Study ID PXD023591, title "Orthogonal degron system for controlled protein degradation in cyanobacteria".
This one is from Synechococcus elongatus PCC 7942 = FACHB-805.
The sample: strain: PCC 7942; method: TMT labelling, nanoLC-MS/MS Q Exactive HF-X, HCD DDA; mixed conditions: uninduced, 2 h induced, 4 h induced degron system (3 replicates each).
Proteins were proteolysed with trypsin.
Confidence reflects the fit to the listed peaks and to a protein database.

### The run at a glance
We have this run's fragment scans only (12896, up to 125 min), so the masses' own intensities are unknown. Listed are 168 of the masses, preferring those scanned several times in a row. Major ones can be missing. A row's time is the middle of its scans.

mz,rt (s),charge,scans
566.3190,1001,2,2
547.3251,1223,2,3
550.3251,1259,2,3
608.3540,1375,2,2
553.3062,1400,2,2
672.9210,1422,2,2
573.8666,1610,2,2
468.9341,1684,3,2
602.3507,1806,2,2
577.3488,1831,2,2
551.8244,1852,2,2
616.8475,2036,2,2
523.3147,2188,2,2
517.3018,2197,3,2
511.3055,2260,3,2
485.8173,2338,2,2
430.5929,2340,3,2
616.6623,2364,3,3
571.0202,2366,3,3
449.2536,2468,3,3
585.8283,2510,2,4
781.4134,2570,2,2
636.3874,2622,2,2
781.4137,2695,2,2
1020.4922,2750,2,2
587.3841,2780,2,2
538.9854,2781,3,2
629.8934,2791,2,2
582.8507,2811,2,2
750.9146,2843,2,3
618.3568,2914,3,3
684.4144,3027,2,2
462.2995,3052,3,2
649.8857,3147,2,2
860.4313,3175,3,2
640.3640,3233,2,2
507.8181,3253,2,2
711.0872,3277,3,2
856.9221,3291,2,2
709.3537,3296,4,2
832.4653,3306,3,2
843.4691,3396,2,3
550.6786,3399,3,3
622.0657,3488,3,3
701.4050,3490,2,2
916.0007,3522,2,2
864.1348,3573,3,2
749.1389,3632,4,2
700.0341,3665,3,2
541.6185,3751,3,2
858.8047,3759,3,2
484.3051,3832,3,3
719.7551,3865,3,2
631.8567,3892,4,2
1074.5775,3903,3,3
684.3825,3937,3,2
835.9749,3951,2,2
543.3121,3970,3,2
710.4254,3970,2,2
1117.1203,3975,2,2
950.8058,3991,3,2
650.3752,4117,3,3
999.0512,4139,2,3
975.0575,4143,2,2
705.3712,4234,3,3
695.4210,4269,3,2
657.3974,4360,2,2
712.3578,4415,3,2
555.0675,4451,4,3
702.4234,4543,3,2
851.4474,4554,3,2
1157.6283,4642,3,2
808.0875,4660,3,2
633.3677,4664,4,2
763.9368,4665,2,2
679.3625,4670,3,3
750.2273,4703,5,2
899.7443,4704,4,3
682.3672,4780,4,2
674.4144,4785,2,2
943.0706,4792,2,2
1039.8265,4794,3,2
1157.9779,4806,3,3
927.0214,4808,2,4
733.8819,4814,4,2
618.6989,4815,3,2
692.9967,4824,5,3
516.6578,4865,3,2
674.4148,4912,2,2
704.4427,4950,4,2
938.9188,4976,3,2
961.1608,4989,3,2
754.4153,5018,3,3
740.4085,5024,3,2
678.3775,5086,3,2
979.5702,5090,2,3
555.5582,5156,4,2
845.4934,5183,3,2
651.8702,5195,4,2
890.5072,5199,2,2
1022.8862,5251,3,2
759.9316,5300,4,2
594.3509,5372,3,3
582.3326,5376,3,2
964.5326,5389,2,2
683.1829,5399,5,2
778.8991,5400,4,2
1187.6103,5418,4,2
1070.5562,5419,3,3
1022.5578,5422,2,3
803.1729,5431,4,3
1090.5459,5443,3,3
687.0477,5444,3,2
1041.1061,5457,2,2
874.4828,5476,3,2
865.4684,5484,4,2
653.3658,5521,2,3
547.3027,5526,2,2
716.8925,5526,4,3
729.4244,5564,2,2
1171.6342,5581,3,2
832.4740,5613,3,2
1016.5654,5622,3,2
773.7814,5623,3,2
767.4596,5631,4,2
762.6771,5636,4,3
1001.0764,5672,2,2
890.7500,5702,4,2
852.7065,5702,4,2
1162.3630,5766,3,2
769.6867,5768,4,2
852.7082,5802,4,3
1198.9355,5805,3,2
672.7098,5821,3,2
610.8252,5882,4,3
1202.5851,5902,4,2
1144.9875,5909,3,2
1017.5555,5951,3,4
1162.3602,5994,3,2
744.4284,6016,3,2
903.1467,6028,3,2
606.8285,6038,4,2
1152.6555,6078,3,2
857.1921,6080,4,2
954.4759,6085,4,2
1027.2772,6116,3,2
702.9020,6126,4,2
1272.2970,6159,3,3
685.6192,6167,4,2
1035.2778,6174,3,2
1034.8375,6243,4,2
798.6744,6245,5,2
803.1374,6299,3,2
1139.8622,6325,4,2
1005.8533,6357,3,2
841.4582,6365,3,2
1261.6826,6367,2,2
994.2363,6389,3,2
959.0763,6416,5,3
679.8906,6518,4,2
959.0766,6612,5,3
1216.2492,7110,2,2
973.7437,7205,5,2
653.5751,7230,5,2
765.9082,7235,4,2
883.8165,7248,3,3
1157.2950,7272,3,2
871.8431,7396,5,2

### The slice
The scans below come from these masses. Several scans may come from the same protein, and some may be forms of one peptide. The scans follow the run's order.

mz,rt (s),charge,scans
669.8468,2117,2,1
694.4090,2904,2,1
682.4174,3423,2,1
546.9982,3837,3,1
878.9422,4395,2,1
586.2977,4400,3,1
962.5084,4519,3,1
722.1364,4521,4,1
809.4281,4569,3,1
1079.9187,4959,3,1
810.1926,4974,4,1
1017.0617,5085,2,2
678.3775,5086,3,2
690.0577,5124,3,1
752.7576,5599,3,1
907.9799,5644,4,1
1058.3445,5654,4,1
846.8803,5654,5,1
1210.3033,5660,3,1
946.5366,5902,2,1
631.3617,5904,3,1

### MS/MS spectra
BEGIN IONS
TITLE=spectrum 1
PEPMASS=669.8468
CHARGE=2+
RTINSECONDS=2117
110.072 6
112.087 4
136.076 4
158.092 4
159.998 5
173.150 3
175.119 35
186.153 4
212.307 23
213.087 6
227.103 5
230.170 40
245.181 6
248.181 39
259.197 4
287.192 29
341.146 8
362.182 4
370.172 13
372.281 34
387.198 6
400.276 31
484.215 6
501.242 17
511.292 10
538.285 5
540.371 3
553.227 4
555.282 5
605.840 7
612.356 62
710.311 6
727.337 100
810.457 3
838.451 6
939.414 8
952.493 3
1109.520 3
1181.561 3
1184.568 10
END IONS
Peak identities: 112.087 (R-NH3 immonium) | 158.092 (y1-NH3) | 175.119 (y1) | 213.087 (PD internal) | 227.103 (PE internal) | 230.170 (cleaved tag) | 259.197 (a1) | 287.192 (b1) | 341.146 (PEN internal) | 370.172 (y3-NH3) | 372.281 (a2) | 387.198 (y3) | 400.276 (b2) | 484.215 (y4-NH3) | 501.242 (y4) | 553.227 (PDPEN internal) | 612.356 (b4) | 710.311 (y6-NH3) | 727.337 (y6) | 810.457 (a6) | 838.451 (b6) | 939.414 (y8) | 952.493 (b7)
Likeliest peptide: [+229.1629]-GIPDPENPDR (0.99)
Source protein: Branched-chain-amino-acid aminotransferase (ilvE, Q31PG0)

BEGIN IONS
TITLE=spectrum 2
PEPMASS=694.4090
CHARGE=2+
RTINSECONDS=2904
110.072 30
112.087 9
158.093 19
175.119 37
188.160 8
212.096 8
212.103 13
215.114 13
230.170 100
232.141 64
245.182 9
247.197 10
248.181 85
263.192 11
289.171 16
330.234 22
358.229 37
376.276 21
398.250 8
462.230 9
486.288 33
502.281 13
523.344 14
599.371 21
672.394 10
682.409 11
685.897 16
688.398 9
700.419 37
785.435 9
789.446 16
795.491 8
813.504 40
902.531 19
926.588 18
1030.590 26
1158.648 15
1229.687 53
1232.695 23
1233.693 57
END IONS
Peak identities: 112.087 (R-NH3 immonium) | 158.093 (y1-NH3) | 175.119 (y1) | 215.114 (y2-NH3) | 230.170 (cleaved tag) | 232.141 (y2) | 330.234 (a1) | 358.229 (b1) | 462.230 (y4) | 486.288 (b2) | 599.371 (b3) | 682.409 (b4-H2O) | 685.897 (precursor-NH3(2+)) | 688.398 (y6) | 700.419 (b4) | 789.446 (y7) | 795.491 (b5-H2O) | 813.504 (b5) | 902.531 (y8) | 926.588 (b6) | 1030.590 (y9)
Likeliest peptide: [+229.1629]-QQLTLITEGR (0.99)
Source protein: Branched-chain-amino-acid aminotransferase (ilvE, Q31PG0)

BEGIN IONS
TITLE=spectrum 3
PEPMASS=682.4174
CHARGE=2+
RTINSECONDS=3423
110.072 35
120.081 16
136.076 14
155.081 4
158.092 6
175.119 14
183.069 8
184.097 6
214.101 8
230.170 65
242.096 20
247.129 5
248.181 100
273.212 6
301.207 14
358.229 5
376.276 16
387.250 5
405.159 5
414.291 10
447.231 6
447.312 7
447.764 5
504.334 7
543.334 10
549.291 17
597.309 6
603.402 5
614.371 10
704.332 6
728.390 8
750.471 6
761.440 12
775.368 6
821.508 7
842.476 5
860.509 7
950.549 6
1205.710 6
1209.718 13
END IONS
Peak identities: 120.081 (F immonium) | 230.170 (cleaved tag) | 273.212 (a1) | 301.207 (b1) | 376.276 (y1) | 414.291 (b2) | 504.334 (y2) | 543.334 (b3) | 603.402 (y3) | 614.371 (b4) | 750.471 (y4) | 761.440 (b5) | 821.508 (y5) | 860.509 (b6) | 950.549 (y6)
Likeliest peptide: [+229.1629]-AIEAFVQK[+229.1629] (0.99)
Source protein: Branched-chain-amino-acid aminotransferase (ilvE, Q31PG0)

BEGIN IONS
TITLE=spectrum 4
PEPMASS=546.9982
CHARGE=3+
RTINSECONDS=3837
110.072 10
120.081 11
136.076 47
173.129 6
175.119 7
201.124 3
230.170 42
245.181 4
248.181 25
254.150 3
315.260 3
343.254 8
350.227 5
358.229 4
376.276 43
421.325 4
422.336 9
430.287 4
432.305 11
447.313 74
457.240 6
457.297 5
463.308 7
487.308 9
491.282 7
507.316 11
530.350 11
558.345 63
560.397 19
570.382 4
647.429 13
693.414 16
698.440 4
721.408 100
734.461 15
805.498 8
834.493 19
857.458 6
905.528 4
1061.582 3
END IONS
Peak identities: 136.076 (Y immonium) | 173.129 (SL-CO internal) | 201.124 (SL internal) | 230.170 (cleaved tag) | 315.260 (a1) | 343.254 (b1) | 376.276 (y1) | 430.287 (b2) | 447.313 (y2) | 487.308 (b3) | 530.350 (a4) | 558.345 (b4) | 560.397 (y3) | 647.429 (y4) | 693.414 (a5) | 721.408 (b5) | 734.461 (y5) | 805.498 (y6) | 834.493 (b6) | 905.528 (b7) | 1061.582 (b9-H2O)
Likeliest peptide: [+229.1629]-ISGAYIASSLAK[+229.1629] (0.99)
Source protein: Branched-chain-amino-acid aminotransferase (ilvE, Q31PG0)

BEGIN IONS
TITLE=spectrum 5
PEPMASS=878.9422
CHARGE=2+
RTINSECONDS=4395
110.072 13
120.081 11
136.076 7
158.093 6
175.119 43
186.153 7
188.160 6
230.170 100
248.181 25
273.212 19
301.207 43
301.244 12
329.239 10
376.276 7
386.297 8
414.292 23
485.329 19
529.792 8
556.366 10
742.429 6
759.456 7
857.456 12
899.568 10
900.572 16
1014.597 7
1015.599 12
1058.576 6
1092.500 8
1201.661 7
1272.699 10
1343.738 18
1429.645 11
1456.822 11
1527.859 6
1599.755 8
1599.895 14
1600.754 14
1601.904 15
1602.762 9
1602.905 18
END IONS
Peak identities: 120.081 (F immonium) | 158.093 (y1-NH3) | 175.119 (y1) | 230.170 (cleaved tag) | 301.244 (a1) | 329.239 (b1) | 1092.500 (b8)
Likeliest peptide: [+229.1629]-VC[+57.0215]EATGMNLFMVR (0.90)
Source protein: Branched-chain-amino-acid aminotransferase (ilvE, Q31PG0)
Probably mixed in: [+229.1629]-AIAAADDVTLVGAIAR, charge 2, m/z 878.51; its peaks: 414.292 (b2) | 485.329 (b3) | 556.366 (b4) | 742.429 (b6) | 857.456 (b7) | 899.568 (y9) | 1014.597 (y10)

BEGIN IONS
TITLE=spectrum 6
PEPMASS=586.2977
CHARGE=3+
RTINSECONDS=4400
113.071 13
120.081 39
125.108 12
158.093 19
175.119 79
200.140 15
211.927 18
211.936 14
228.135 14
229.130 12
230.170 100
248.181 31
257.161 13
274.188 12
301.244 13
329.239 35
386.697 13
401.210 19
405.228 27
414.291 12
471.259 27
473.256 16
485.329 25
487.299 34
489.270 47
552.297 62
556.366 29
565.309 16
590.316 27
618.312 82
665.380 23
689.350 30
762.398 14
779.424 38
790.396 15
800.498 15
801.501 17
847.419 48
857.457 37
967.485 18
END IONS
Peak identities: 120.081 (F immonium) | 158.093 (y1-NH3) | 175.119 (y1) | 200.140 (NL-CO internal) | 228.135 (NL internal) | 230.170 (cleaved tag) | 257.161 (y2-NH3) | 274.188 (y2) | 301.244 (a1) | 329.239 (b1) | 405.228 (y3) | 471.259 (b2-H2O) | 489.270 (b2) | 552.297 (y4) | 590.316 (a3) | 618.312 (b3) | 665.380 (y5) | 689.350 (b4) | 762.398 (y6-NH3) | 779.424 (y6) | 790.396 (b5) | 847.419 (b6) | 967.485 (y8)
Likeliest peptide: [+229.1629]-VC[+57.0215]EATGMNLFMVR (0.99)
Source protein: Branched-chain-amino-acid aminotransferase (ilvE, Q31PG0)
Probably mixed in: [+229.1629]-AIAAADDVTLVGAIAR, charge 3, m/z 586.01; its peaks: 414.291 (b2) | 485.329 (b3) | 487.299 (y5) | 556.366 (b4) | 800.498 (y8) | 857.457 (b7)

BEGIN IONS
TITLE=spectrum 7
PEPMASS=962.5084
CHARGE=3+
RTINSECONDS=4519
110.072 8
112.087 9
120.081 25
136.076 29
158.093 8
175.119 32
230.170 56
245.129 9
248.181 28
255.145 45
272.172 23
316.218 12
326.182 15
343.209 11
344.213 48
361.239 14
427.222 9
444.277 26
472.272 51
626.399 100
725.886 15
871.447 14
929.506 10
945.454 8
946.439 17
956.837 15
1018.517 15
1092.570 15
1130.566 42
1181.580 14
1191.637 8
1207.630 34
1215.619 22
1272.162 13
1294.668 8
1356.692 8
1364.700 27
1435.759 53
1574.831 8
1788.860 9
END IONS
Peak identities: 112.087 (R-NH3 immonium) | 120.081 (F immonium) | 136.076 (Y immonium) | 158.093 (y1-NH3) | 175.119 (y1) | 230.170 (cleaved tag) | 245.129 (PF internal) | 255.145 (y2-NH3) | 272.172 (y2) | 316.218 (a1) | 326.182 (y3-NH3) | 343.209 (y3) | 344.213 (b1) | 444.277 (a2) | 472.272 (b2) | 626.399 (y6) | 725.886 (b10(2+)) | 871.447 (b6) | 929.506 (y9) | 956.837 (precursor-NH3(3+)) | 1018.517 (b7) | 1092.570 (y10) | 1130.566 (b17(2+)) | 1181.580 (b8) | 1191.637 (y11) | 1207.630 (y21(2+)) | 1215.619 (b19(2+)) | 1272.162 (b20(2+)) | 1294.668 (b9) | 1435.759 (y13) | 1574.831 (y14-NH3)
Likeliest peptide: [+229.1629]-NQPSQSFYIRPFVYTSDLGIAPR (0.99)
Source protein: Branched-chain-amino-acid aminotransferase (ilvE, Q31PG0)

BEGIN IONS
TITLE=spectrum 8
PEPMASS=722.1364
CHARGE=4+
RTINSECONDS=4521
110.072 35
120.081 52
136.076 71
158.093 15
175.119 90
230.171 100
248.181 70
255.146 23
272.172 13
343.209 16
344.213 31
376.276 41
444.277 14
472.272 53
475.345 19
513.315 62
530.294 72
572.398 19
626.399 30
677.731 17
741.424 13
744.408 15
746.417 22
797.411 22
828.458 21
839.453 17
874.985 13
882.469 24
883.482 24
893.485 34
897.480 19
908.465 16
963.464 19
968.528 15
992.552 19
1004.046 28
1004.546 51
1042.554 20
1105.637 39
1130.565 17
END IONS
Same neutral mass as scan 7, in a different charge state and at about the same time. Shared peaks include scan 7's b1, b2, b17(2+), y1, y2, y3 and y6.
Peak identities: 120.081 (F immonium) | 136.076 (Y immonium) | 158.093 (y1-NH3) | 175.119 (y1) | 230.171 (cleaved tag) | 255.146 (y2-NH3) | 272.172 (y2) | 343.209 (y3) | 344.213 (b1) | 444.277 (a2) | 472.272 (b2) | 513.315 (y5) | 626.399 (y6) | 741.424 (y7) | 828.458 (y8) | 897.480 (b13(2+)) | 1042.554 (y18-H2O(2+)) | 1130.565 (b17(2+))
Likeliest peptide: [+229.1629]-NQPSQSFYIRPFVYTSDLGIAPR (0.90)
Source protein: Branched-chain-amino-acid aminotransferase (ilvE, Q31PG0)

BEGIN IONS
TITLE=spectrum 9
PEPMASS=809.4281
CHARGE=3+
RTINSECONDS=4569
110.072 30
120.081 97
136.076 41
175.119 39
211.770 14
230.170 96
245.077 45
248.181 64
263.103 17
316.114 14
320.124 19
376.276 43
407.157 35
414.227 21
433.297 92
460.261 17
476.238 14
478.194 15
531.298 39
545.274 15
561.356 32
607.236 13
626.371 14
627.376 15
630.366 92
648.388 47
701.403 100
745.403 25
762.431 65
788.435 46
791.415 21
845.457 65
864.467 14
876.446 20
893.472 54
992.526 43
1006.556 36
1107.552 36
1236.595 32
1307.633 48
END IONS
Peak identities: 120.081 (F immonium) | 230.170 (cleaved tag) | 245.077 (DE internal) | 263.103 (FD internal) | 316.114 (DEA internal) | 320.124 (GFD internal) | 376.276 (y1) | 407.157 (SGFD internal) | 433.297 (y2) | 460.261 (b2) | 531.298 (b3) | 561.356 (y3) | 630.366 (b4) | 648.388 (y4) | 701.403 (b5) | 745.403 (y5-NH3) | 762.431 (y5) | 788.435 (b6) | 791.415 (y12(2+)) | 845.457 (b7) | 876.446 (y6-NH3) | 893.472 (y6) | 992.526 (b8) | 1006.556 (y7) | 1107.552 (b9) | 1236.595 (b10) | 1307.633 (b11)
Likeliest peptide: [+229.1629]-TEAVASGFDEAILMNSQGK[+229.1629] (0.99)
Source protein: Branched-chain-amino-acid aminotransferase (ilvE, Q31PG0)

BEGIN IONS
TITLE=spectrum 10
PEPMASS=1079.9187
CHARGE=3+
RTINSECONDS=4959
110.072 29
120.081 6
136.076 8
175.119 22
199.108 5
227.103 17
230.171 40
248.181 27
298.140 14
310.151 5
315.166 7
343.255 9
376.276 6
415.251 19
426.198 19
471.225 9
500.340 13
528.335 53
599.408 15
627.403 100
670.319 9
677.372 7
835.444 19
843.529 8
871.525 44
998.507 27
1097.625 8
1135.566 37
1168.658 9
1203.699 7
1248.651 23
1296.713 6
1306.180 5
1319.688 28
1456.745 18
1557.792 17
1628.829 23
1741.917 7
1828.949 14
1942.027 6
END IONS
Peak identities: 110.072 (H immonium) | 120.081 (F immonium) | 136.076 (Y immonium) | 175.119 (y1) | 199.108 (PE-CO internal) | 227.103 (PE internal) | 230.171 (cleaved tag) | 298.140 (PEA internal) | 310.151 (ATH internal) | 415.251 (b2) | 426.198 (PEAQ internal) | 471.225 (PFPE internal) | 500.340 (a3) | 528.335 (b3) | 599.408 (a4) | 627.403 (b4) | 670.319 (PFPEAQ internal) | 677.372 (y7) | 835.444 (y9) | 843.529 (a6) | 871.525 (b6) | 998.507 (y10) | 1097.625 (b8) | 1135.566 (y11) | 1168.658 (b9) | 1248.651 (y12) | 1296.713 (b10) | 1306.180 (y25(2+)) | 1319.688 (y13) | 1456.745 (y14) | 1557.792 (y15) | 1628.829 (y16) | 1741.917 (y17) | 1828.949 (y18) | 1942.027 (y19)
Likeliest peptide: [+229.1629]-GQLVPFPEAQLSIATHALHYGTGAFGGLR (0.99)
Source protein: Branched-chain-amino-acid aminotransferase (ilvE, Q31PG0)

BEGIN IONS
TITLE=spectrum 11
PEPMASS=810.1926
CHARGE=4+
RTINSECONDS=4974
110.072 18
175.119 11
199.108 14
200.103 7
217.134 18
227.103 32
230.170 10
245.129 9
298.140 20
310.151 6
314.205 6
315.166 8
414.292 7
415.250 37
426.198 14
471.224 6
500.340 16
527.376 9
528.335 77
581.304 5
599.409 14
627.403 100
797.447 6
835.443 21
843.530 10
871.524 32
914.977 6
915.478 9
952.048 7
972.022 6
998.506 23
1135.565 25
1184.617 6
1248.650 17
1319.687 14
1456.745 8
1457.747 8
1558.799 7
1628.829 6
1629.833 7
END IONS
The same neutral mass as scan 10, in a different charge state and at about the same time. Shared peaks include scan 10's y1, y9, y10, y11, y12, y13, y14 and y16.
Peak identities: 110.072 (H immonium) | 175.119 (y1) | 199.108 (PE-CO internal) | 200.103 (AQ internal) | 217.134 (PF-CO internal) | 227.103 (PE internal) | 230.170 (cleaved tag) | 245.129 (PF internal) | 298.140 (PEA internal) | 310.151 (ATH internal) | 314.205 (LSI internal) | 415.250 (b2) | 426.198 (PEAQ internal) | 471.224 (PFPE internal) | 500.340 (a3) | 528.335 (b3) | 581.304 (y17(3+)) | 599.409 (a4) | 627.403 (b4) | 835.443 (y9) | 843.530 (a6) | 871.524 (b6) | 914.977 (y18(2+)) | 915.478 (y18(2+) M+1) | 998.506 (y10) | 1135.565 (y11) | 1248.650 (y12) | 1319.687 (y13) | 1456.745 (y14) | 1457.747 (y14 M+1) | 1628.829 (y16) | 1629.833 (y16 M+1)
Likeliest peptide: [+229.1629]-GQLVPFPEAQLSIATHALHYGTGAFGGLR (0.99)
Source protein: Branched-chain-amino-acid aminotransferase (ilvE, Q31PG0)

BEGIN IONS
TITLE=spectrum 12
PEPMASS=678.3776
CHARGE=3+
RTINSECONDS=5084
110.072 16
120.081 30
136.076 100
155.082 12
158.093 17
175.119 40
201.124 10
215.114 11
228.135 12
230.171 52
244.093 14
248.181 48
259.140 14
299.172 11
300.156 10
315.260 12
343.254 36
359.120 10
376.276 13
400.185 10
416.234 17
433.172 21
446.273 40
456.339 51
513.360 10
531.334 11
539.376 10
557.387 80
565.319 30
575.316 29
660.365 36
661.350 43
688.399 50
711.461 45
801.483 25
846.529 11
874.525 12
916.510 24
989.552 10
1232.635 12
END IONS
Peak identities: 136.076 (Y immonium) | 155.082 (PG internal) | 158.093 (y1-NH3) | 175.119 (y1) | 230.171 (cleaved tag) | 244.093 (DQ internal) | 259.140 (y2-NH3) | 300.156 (LEG internal) | 315.260 (a1) | 343.254 (b1) | 359.120 (DQD internal) | 433.172 (PGYD internal) | 446.273 (y4) | 456.339 (b2) | 539.376 (b3-H2O) | 557.387 (b3) | 575.316 (y5) | 688.399 (y6) | 711.461 (b5) | 801.483 (y7) | 846.529 (a6) | 874.525 (b6) | 916.510 (y8) | 989.552 (b7) | 1232.635 (b9)
Likeliest peptide: [+229.1629]-LITPGYDQDILEGITR (0.99)
Source protein: Branched-chain-amino-acid aminotransferase (ilvE, Q31PG0)

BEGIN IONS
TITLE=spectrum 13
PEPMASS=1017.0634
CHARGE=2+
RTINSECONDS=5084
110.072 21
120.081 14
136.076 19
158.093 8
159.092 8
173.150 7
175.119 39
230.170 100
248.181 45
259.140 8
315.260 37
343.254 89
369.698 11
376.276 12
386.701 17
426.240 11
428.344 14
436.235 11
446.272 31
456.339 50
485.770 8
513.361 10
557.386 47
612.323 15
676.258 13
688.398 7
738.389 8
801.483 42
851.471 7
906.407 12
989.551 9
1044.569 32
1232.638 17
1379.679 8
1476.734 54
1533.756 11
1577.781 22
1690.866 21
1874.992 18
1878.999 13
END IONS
The same neutral mass as scan 12, in a different charge state and at about the same time. Shared peaks include that scan's b2, b3, b7, b9, y1, y4, y6 and y7.
Peak identities: 136.076 (Y immonium) | 158.093 (y1-NH3) | 175.119 (y1) | 230.170 (cleaved tag) | 259.140 (y2-NH3) | 315.260 (a1) | 343.254 (b1) | 428.344 (a2) | 446.272 (y4) | 456.339 (b2) | 557.386 (b3) | 676.258 (PGYDQD internal) | 688.398 (y6) | 801.483 (y7) | 989.551 (b7) | 1044.569 (y9) | 1232.638 (b9) | 1379.679 (y12) | 1476.734 (y13) | 1577.781 (y14) | 1690.866 (y15)
Likeliest peptide: [+229.1629]-LITPGYDQDILEGITR (0.99)
Source protein: Branched-chain-amino-acid aminotransferase (ilvE, Q31PG0)

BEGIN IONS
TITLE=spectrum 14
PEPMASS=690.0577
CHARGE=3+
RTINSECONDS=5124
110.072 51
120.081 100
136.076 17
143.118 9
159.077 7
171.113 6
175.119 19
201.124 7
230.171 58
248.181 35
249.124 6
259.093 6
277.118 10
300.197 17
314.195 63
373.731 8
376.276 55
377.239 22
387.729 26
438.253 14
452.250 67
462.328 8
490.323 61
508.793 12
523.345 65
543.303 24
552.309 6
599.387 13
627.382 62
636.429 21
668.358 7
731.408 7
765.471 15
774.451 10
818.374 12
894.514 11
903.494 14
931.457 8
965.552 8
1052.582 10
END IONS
Peak identities: 110.072 (H immonium) | 120.081 (F immonium) | 159.077 (SA internal) | 201.124 (LS internal) | 230.171 (cleaved tag) | 249.124 (FE-CO internal) | 259.093 (EE internal) | 277.118 (FE internal) | 314.195 (b3(2+)) | 376.276 (y1) | 377.239 (b1) | 387.729 (b4(2+)) | 452.250 (b5(2+)) | 462.328 (a2) | 490.323 (b2) | 508.793 (b6(2+)) | 523.345 (y2) | 543.303 (b7-H2O(2+)) | 552.309 (b7(2+)) | 599.387 (a3) | 627.382 (b3) | 636.429 (y3) | 765.471 (y4) | 774.451 (b4) | 894.514 (y5) | 903.494 (b5) | 965.552 (y6) | 1052.582 (y7)
Likeliest peptide: [+229.1629]-FLHFELSAEEIFK[+229.1629] (0.99)
Source protein: Branched-chain-amino-acid aminotransferase (ilvE, Q31PG0)

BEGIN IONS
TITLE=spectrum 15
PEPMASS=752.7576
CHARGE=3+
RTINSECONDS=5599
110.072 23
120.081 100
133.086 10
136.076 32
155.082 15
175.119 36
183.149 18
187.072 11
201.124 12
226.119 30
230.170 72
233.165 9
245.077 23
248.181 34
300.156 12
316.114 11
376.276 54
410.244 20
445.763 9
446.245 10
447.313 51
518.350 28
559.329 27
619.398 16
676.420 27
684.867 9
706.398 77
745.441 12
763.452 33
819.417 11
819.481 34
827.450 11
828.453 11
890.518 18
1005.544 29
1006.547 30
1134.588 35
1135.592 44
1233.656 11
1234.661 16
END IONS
Peak identities: 120.081 (F immonium) | 187.072 (AD internal) | 201.124 (LS internal) | 230.170 (cleaved tag) | 245.077 (DE internal) | 300.156 (IAD internal) | 316.114 (ADE internal) | 376.276 (y1) | 446.245 (b2) | 447.313 (y2) | 518.350 (y3) | 559.329 (b3) | 619.398 (y4) | 676.420 (y5) | 706.398 (b4) | 745.441 (y6-H2O) | 763.452 (y6) | 819.481 (b5) | 890.518 (b6) | 1005.544 (b7) | 1006.547 (b7 M+1) | 1134.588 (b8) | 1135.592 (b8 M+1) | 1233.656 (b9) | 1234.661 (b9 M+1)
Likeliest peptide: [+229.1629]-SELFIADEVFLSGTAAK[+229.1629] (0.99)
Source protein: Branched-chain-amino-acid aminotransferase (ilvE, Q31PG0)

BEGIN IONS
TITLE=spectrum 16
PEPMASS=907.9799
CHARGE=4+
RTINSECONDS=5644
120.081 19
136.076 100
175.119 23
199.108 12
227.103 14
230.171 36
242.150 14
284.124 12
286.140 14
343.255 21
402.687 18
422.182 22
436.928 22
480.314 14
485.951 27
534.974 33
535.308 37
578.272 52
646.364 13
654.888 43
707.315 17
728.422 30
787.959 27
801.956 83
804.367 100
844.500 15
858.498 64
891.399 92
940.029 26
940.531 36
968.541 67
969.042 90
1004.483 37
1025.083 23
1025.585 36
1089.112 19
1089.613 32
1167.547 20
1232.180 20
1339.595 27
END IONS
Peak identities: 120.081 (F immonium) | 136.076 (Y immonium) | 175.119 (y1) | 199.108 (PE-CO internal) | 227.103 (PE internal) | 230.171 (cleaved tag) | 242.150 (LQ internal) | 284.124 (PEG internal) | 286.140 (LGD internal) | 343.255 (b1) | 402.687 (y7(2+)) | 422.182 (y3) | 436.928 (b7(3+)) | 480.314 (b2) | 485.951 (b8(3+)) | 534.974 (b9(3+)) | 535.308 (b9(3+) M+1) | 578.272 (y5) | 654.888 (b7(2+)) | 707.315 (y6) | 728.422 (b8(2+)) | 801.956 (b9(2+)) | 804.367 (y7) | 858.498 (b10(2+)) | 891.399 (y8) | 940.029 (b11(2+)) | 940.531 (b11(2+) M+1) | 968.541 (b12(2+)) | 969.042 (b12(2+) M+1) | 1004.483 (y9) | 1025.083 (b13(2+)) | 1025.585 (b13(2+) M+1) | 1089.112 (b14(2+)) | 1089.613 (b14(2+) M+1) | 1167.547 (y10) | 1339.595 (y12)
Likeliest peptide: [+229.1629]-LHNIEK[+229.1629]DFFIYGLQLGDYLSPEGVSC[+57.0215]R (0.99)
Source protein: Branched-chain-amino-acid aminotransferase (ilvE, Q31PG0)

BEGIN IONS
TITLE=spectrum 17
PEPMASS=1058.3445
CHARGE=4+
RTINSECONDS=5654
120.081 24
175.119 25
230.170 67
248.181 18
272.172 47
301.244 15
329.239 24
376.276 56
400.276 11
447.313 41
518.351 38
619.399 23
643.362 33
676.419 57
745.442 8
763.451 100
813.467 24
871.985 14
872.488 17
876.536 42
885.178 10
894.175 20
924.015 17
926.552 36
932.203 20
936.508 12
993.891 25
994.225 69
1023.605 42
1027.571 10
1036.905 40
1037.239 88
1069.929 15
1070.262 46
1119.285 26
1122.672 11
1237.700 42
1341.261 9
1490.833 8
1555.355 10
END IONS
Compared with scan 15, this peptide measures about 1974.10 Da heavier. Shared peaks include scan 15's y1, y2, y3, y4, y5 and y6.
Peak identities: 120.081 (F immonium) | 230.170 (cleaved tag) | 301.244 (a1) | 329.239 (b1) | 376.276 (y1) | 400.276 (b2) | 447.313 (y2) | 518.351 (y3) | 619.399 (y4) | 643.362 (b4) | 676.419 (y5) | 745.442 (y6-H2O) | 763.451 (y6) | 813.467 (b6) | 876.536 (y7) | 894.175 (b20(3+)) | 924.015 (b15(2+)) | 926.552 (b7) | 993.891 (b23(3+)) | 994.225 (b23(3+) M+1) | 1023.605 (b8) | 1036.905 (b24(3+)) | 1037.239 (b24(3+) M+1) | 1069.929 (b25(3+)) | 1070.262 (b25(3+) M+1) | 1122.672 (b9) | 1237.700 (b10)
Likeliest peptide: [+229.1629]-VAQDLGIPVDQRPIDK[+229.1629]SELFIADEVFLSGTAAK[+229.1629] (0.99)
Source protein: Branched-chain-amino-acid aminotransferase (ilvE, Q31PG0)

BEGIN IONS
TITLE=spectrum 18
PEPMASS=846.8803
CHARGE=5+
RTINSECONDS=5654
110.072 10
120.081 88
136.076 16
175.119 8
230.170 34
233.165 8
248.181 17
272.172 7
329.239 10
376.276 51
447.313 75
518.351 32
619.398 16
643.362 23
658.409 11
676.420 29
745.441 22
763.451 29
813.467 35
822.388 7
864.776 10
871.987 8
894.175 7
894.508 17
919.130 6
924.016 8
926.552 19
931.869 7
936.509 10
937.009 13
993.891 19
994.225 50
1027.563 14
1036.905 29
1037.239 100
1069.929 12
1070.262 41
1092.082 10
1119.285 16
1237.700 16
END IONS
The same neutral mass as scan 17, in a different charge state and at about the same time. The peaks in common include that scan's b24(3+), b25(3+), y1, y2, y3, y4, y5 and y6.
Peak identities: 120.081 (F immonium) | 230.170 (cleaved tag) | 329.239 (b1) | 376.276 (y1) | 447.313 (y2) | 518.351 (y3) | 619.398 (y4) | 643.362 (b4) | 658.409 (y5-H2O) | 676.420 (y5) | 745.441 (y6-H2O) | 763.451 (y6) | 813.467 (b6) | 894.175 (b20(3+)) | 894.508 (b20(3+) M+1) | 924.016 (b15(2+)) | 926.552 (b7) | 931.869 (b21(3+)) | 993.891 (b23(3+)) | 994.225 (b23(3+) M+1) | 1036.905 (b24(3+)) | 1037.239 (b24(3+) M+1) | 1069.929 (b25(3+)) | 1070.262 (b25(3+) M+1) | 1237.700 (b10)
Likeliest peptide: [+229.1629]-VAQDLGIPVDQRPIDK[+229.1629]SELFIADEVFLSGTAAK[+229.1629] (0.99)
Source protein: Branched-chain-amino-acid aminotransferase (ilvE, Q31PG0)

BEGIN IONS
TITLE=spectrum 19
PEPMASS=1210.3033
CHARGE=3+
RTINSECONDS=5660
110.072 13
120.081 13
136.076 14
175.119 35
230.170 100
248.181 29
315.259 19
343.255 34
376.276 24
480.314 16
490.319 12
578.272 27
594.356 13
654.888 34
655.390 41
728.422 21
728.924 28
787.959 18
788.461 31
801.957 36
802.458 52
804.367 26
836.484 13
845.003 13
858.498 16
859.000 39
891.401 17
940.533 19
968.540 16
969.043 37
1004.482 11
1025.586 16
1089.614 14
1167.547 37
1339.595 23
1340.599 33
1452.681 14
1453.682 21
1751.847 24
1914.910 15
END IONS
Same neutral mass as scan 16, at another charge and at about the same time. Recurring here: scan 16's b12(2+), y1, y5, y7, y8, y9, y10 and y12.
Peak identities: 110.072 (H immonium) | 120.081 (F immonium) | 136.076 (Y immonium) | 175.119 (y1) | 230.170 (cleaved tag) | 315.259 (a1) | 343.255 (b1) | 480.314 (b2) | 578.272 (y5) | 594.356 (b3) | 654.888 (b7(2+)) | 655.390 (b7(2+) M+1) | 728.422 (b8(2+)) | 728.924 (b8(2+) M+1) | 801.957 (b9(2+)) | 802.458 (b9(2+) M+1) | 804.367 (y7) | 836.484 (b5) | 858.498 (b10(2+)) | 891.401 (y8) | 968.540 (b12(2+)) | 969.043 (b12(2+) M+1) | 1004.482 (y9) | 1167.547 (y10) | 1339.595 (y12) | 1340.599 (y12 M+1) | 1452.681 (y13) | 1453.682 (y13 M+1)
Likeliest peptide: [+229.1629]-LHNIEK[+229.1629]DFFIYGLQLGDYLSPEGVSC[+57.0215]R (0.99)
Source protein: Branched-chain-amino-acid aminotransferase (ilvE, Q31PG0)

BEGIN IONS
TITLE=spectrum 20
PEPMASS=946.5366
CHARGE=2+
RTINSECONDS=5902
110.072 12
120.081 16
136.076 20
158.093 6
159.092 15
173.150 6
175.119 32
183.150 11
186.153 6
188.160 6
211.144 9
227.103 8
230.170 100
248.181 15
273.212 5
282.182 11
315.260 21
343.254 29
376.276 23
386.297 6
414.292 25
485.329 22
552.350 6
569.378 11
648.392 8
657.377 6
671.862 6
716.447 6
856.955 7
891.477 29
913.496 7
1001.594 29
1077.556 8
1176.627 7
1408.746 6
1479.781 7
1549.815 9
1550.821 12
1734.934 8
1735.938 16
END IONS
Peak identities: 120.081 (F immonium) | 136.076 (Y immonium) | 158.093 (y1-NH3) | 159.092 (W immonium) | 175.119 (y1) | 183.150 (PI-CO internal) | 211.144 (PI internal) | 230.170 (cleaved tag) | 282.182 (PIA internal) | 315.260 (a1) | 343.254 (b1) | 386.297 (a2) | 414.292 (b2) | 485.329 (b3) | 552.350 (y5-NH3) | 569.378 (y5) | 648.392 (b4) | 716.447 (y6) | 891.477 (b6) | 1001.594 (y8) | 1077.556 (b7) | 1176.627 (b8) | 1549.815 (y13) | 1550.821 (y13 M+1)
Likeliest peptide: [+229.1629]-LAAYQDWVFPIALR (0.99)
Source protein: Branched-chain-amino-acid aminotransferase (ilvE, Q31PG0)

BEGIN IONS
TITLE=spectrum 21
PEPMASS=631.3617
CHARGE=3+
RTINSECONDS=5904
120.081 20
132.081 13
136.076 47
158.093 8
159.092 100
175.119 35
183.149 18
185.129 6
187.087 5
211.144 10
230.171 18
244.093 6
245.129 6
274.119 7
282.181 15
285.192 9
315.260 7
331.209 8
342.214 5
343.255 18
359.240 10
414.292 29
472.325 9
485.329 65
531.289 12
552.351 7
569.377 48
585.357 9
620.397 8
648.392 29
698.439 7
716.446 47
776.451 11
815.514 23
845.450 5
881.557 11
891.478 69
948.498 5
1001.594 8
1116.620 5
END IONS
The same neutral mass as scan 20, at another charge and at about the same time. Recurring here: that scan's b2, b3, b4, b6, y1, y5, y6 and y8.
Peak identities: 120.081 (F immonium) | 136.076 (Y immonium) | 158.093 (y1-NH3) | 159.092 (W immonium) | 175.119 (y1) | 183.149 (PI-CO internal) | 185.129 (IA internal) | 211.144 (PI internal) | 230.171 (cleaved tag) | 244.093 (QD internal) | 245.129 (FP internal) | 282.181 (PIA internal) | 285.192 (y5(2+)) | 315.260 (a1) | 342.214 (y3-NH3) | 343.255 (b1) | 359.240 (y3) | 414.292 (b2) | 472.325 (y4) | 485.329 (b3) | 552.351 (y5-NH3) | 569.377 (y5) | 620.397 (a4) | 648.392 (b4) | 716.446 (y6) | 776.451 (b5) | 815.514 (y7) | 891.478 (b6) | 1001.594 (y8) | 1116.620 (y9)
Likeliest peptide: [+229.1629]-LAAYQDWVFPIALR (0.99)
Source protein: Branched-chain-amino-acid aminotransferase (ilvE, Q31PG0)

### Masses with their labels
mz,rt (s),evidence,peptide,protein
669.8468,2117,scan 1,[+229.1629]-GIPDPENPDR,ilvE
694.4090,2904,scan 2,[+229.1629]-QQLTLITEGR,ilvE
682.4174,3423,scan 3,[+229.1629]-AIEAFVQK[+229.1629],ilvE
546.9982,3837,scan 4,[+229.1629]-ISGAYIASSLAK[+229.1629],ilvE
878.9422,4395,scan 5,[+229.1629]-VC[+57.0215]EATGMNLFMVR,ilvE
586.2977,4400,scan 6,[+229.1629]-VC[+57.0215]EATGMNLFMVR,ilvE
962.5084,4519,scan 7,[+229.1629]-NQPSQSFYIRPFVYTSDLGIAPR,ilvE
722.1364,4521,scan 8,[+229.1629]-NQPSQSFYIRPFVYTSDLGIAPR,ilvE
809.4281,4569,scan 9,[+229.1629]-TEAVASGFDEAILMNSQGK[+229.1629],ilvE
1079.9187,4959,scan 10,[+229.1629]-GQLVPFPEAQLSIATHALHYGTGAFGGLR,ilvE
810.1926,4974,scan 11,[+229.1629]-GQLVPFPEAQLSIATHALHYGTGAFGGLR,ilvE
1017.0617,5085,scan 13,[+229.1629]-LITPGYDQDILEGITR,ilvE
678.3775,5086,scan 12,[+229.1629]-LITPGYDQDILEGITR,ilvE
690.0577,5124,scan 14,[+229.1629]-FLHFELSAEEIFK[+229.1629],ilvE
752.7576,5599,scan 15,[+229.1629]-SELFIADEVFLSGTAAK[+229.1629],ilvE
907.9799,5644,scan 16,[+229.1629]-LHNIEK[+229.1629]DFFIYGLQLGDYLSPEGVSC[+57.0215]R,ilvE
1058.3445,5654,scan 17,[+229.1629]-VAQDLGIPVDQRPIDK[+229.1629]SELFIADEVFLSGTAAK[+229.1629],ilvE
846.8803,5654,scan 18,[+229.1629]-VAQDLGIPVDQRPIDK[+229.1629]SELFIADEVFLSGTAAK[+229.1629],ilvE
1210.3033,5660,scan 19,[+229.1629]-LHNIEK[+229.1629]DFFIYGLQLGDYLSPEGVSC[+57.0215]R,ilvE
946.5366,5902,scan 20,[+229.1629]-LAAYQDWVFPIALR,ilvE
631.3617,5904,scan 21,[+229.1629]-LAAYQDWVFPIALR,ilvE

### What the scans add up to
- Scans 1, 2, 3, 4, 5, 6, 7, 8, 9, 10, 11, 12, 13, 14, 15, 16, 17, 18, 19, 20 and 21: 14 peptides of Branched-chain-amino-acid aminotransferase (ilvE, Q31PG0). These scans cover residues 12-50, 69-139, 157-200, 204-219, 225-257 and 281-304 of its 304 residues.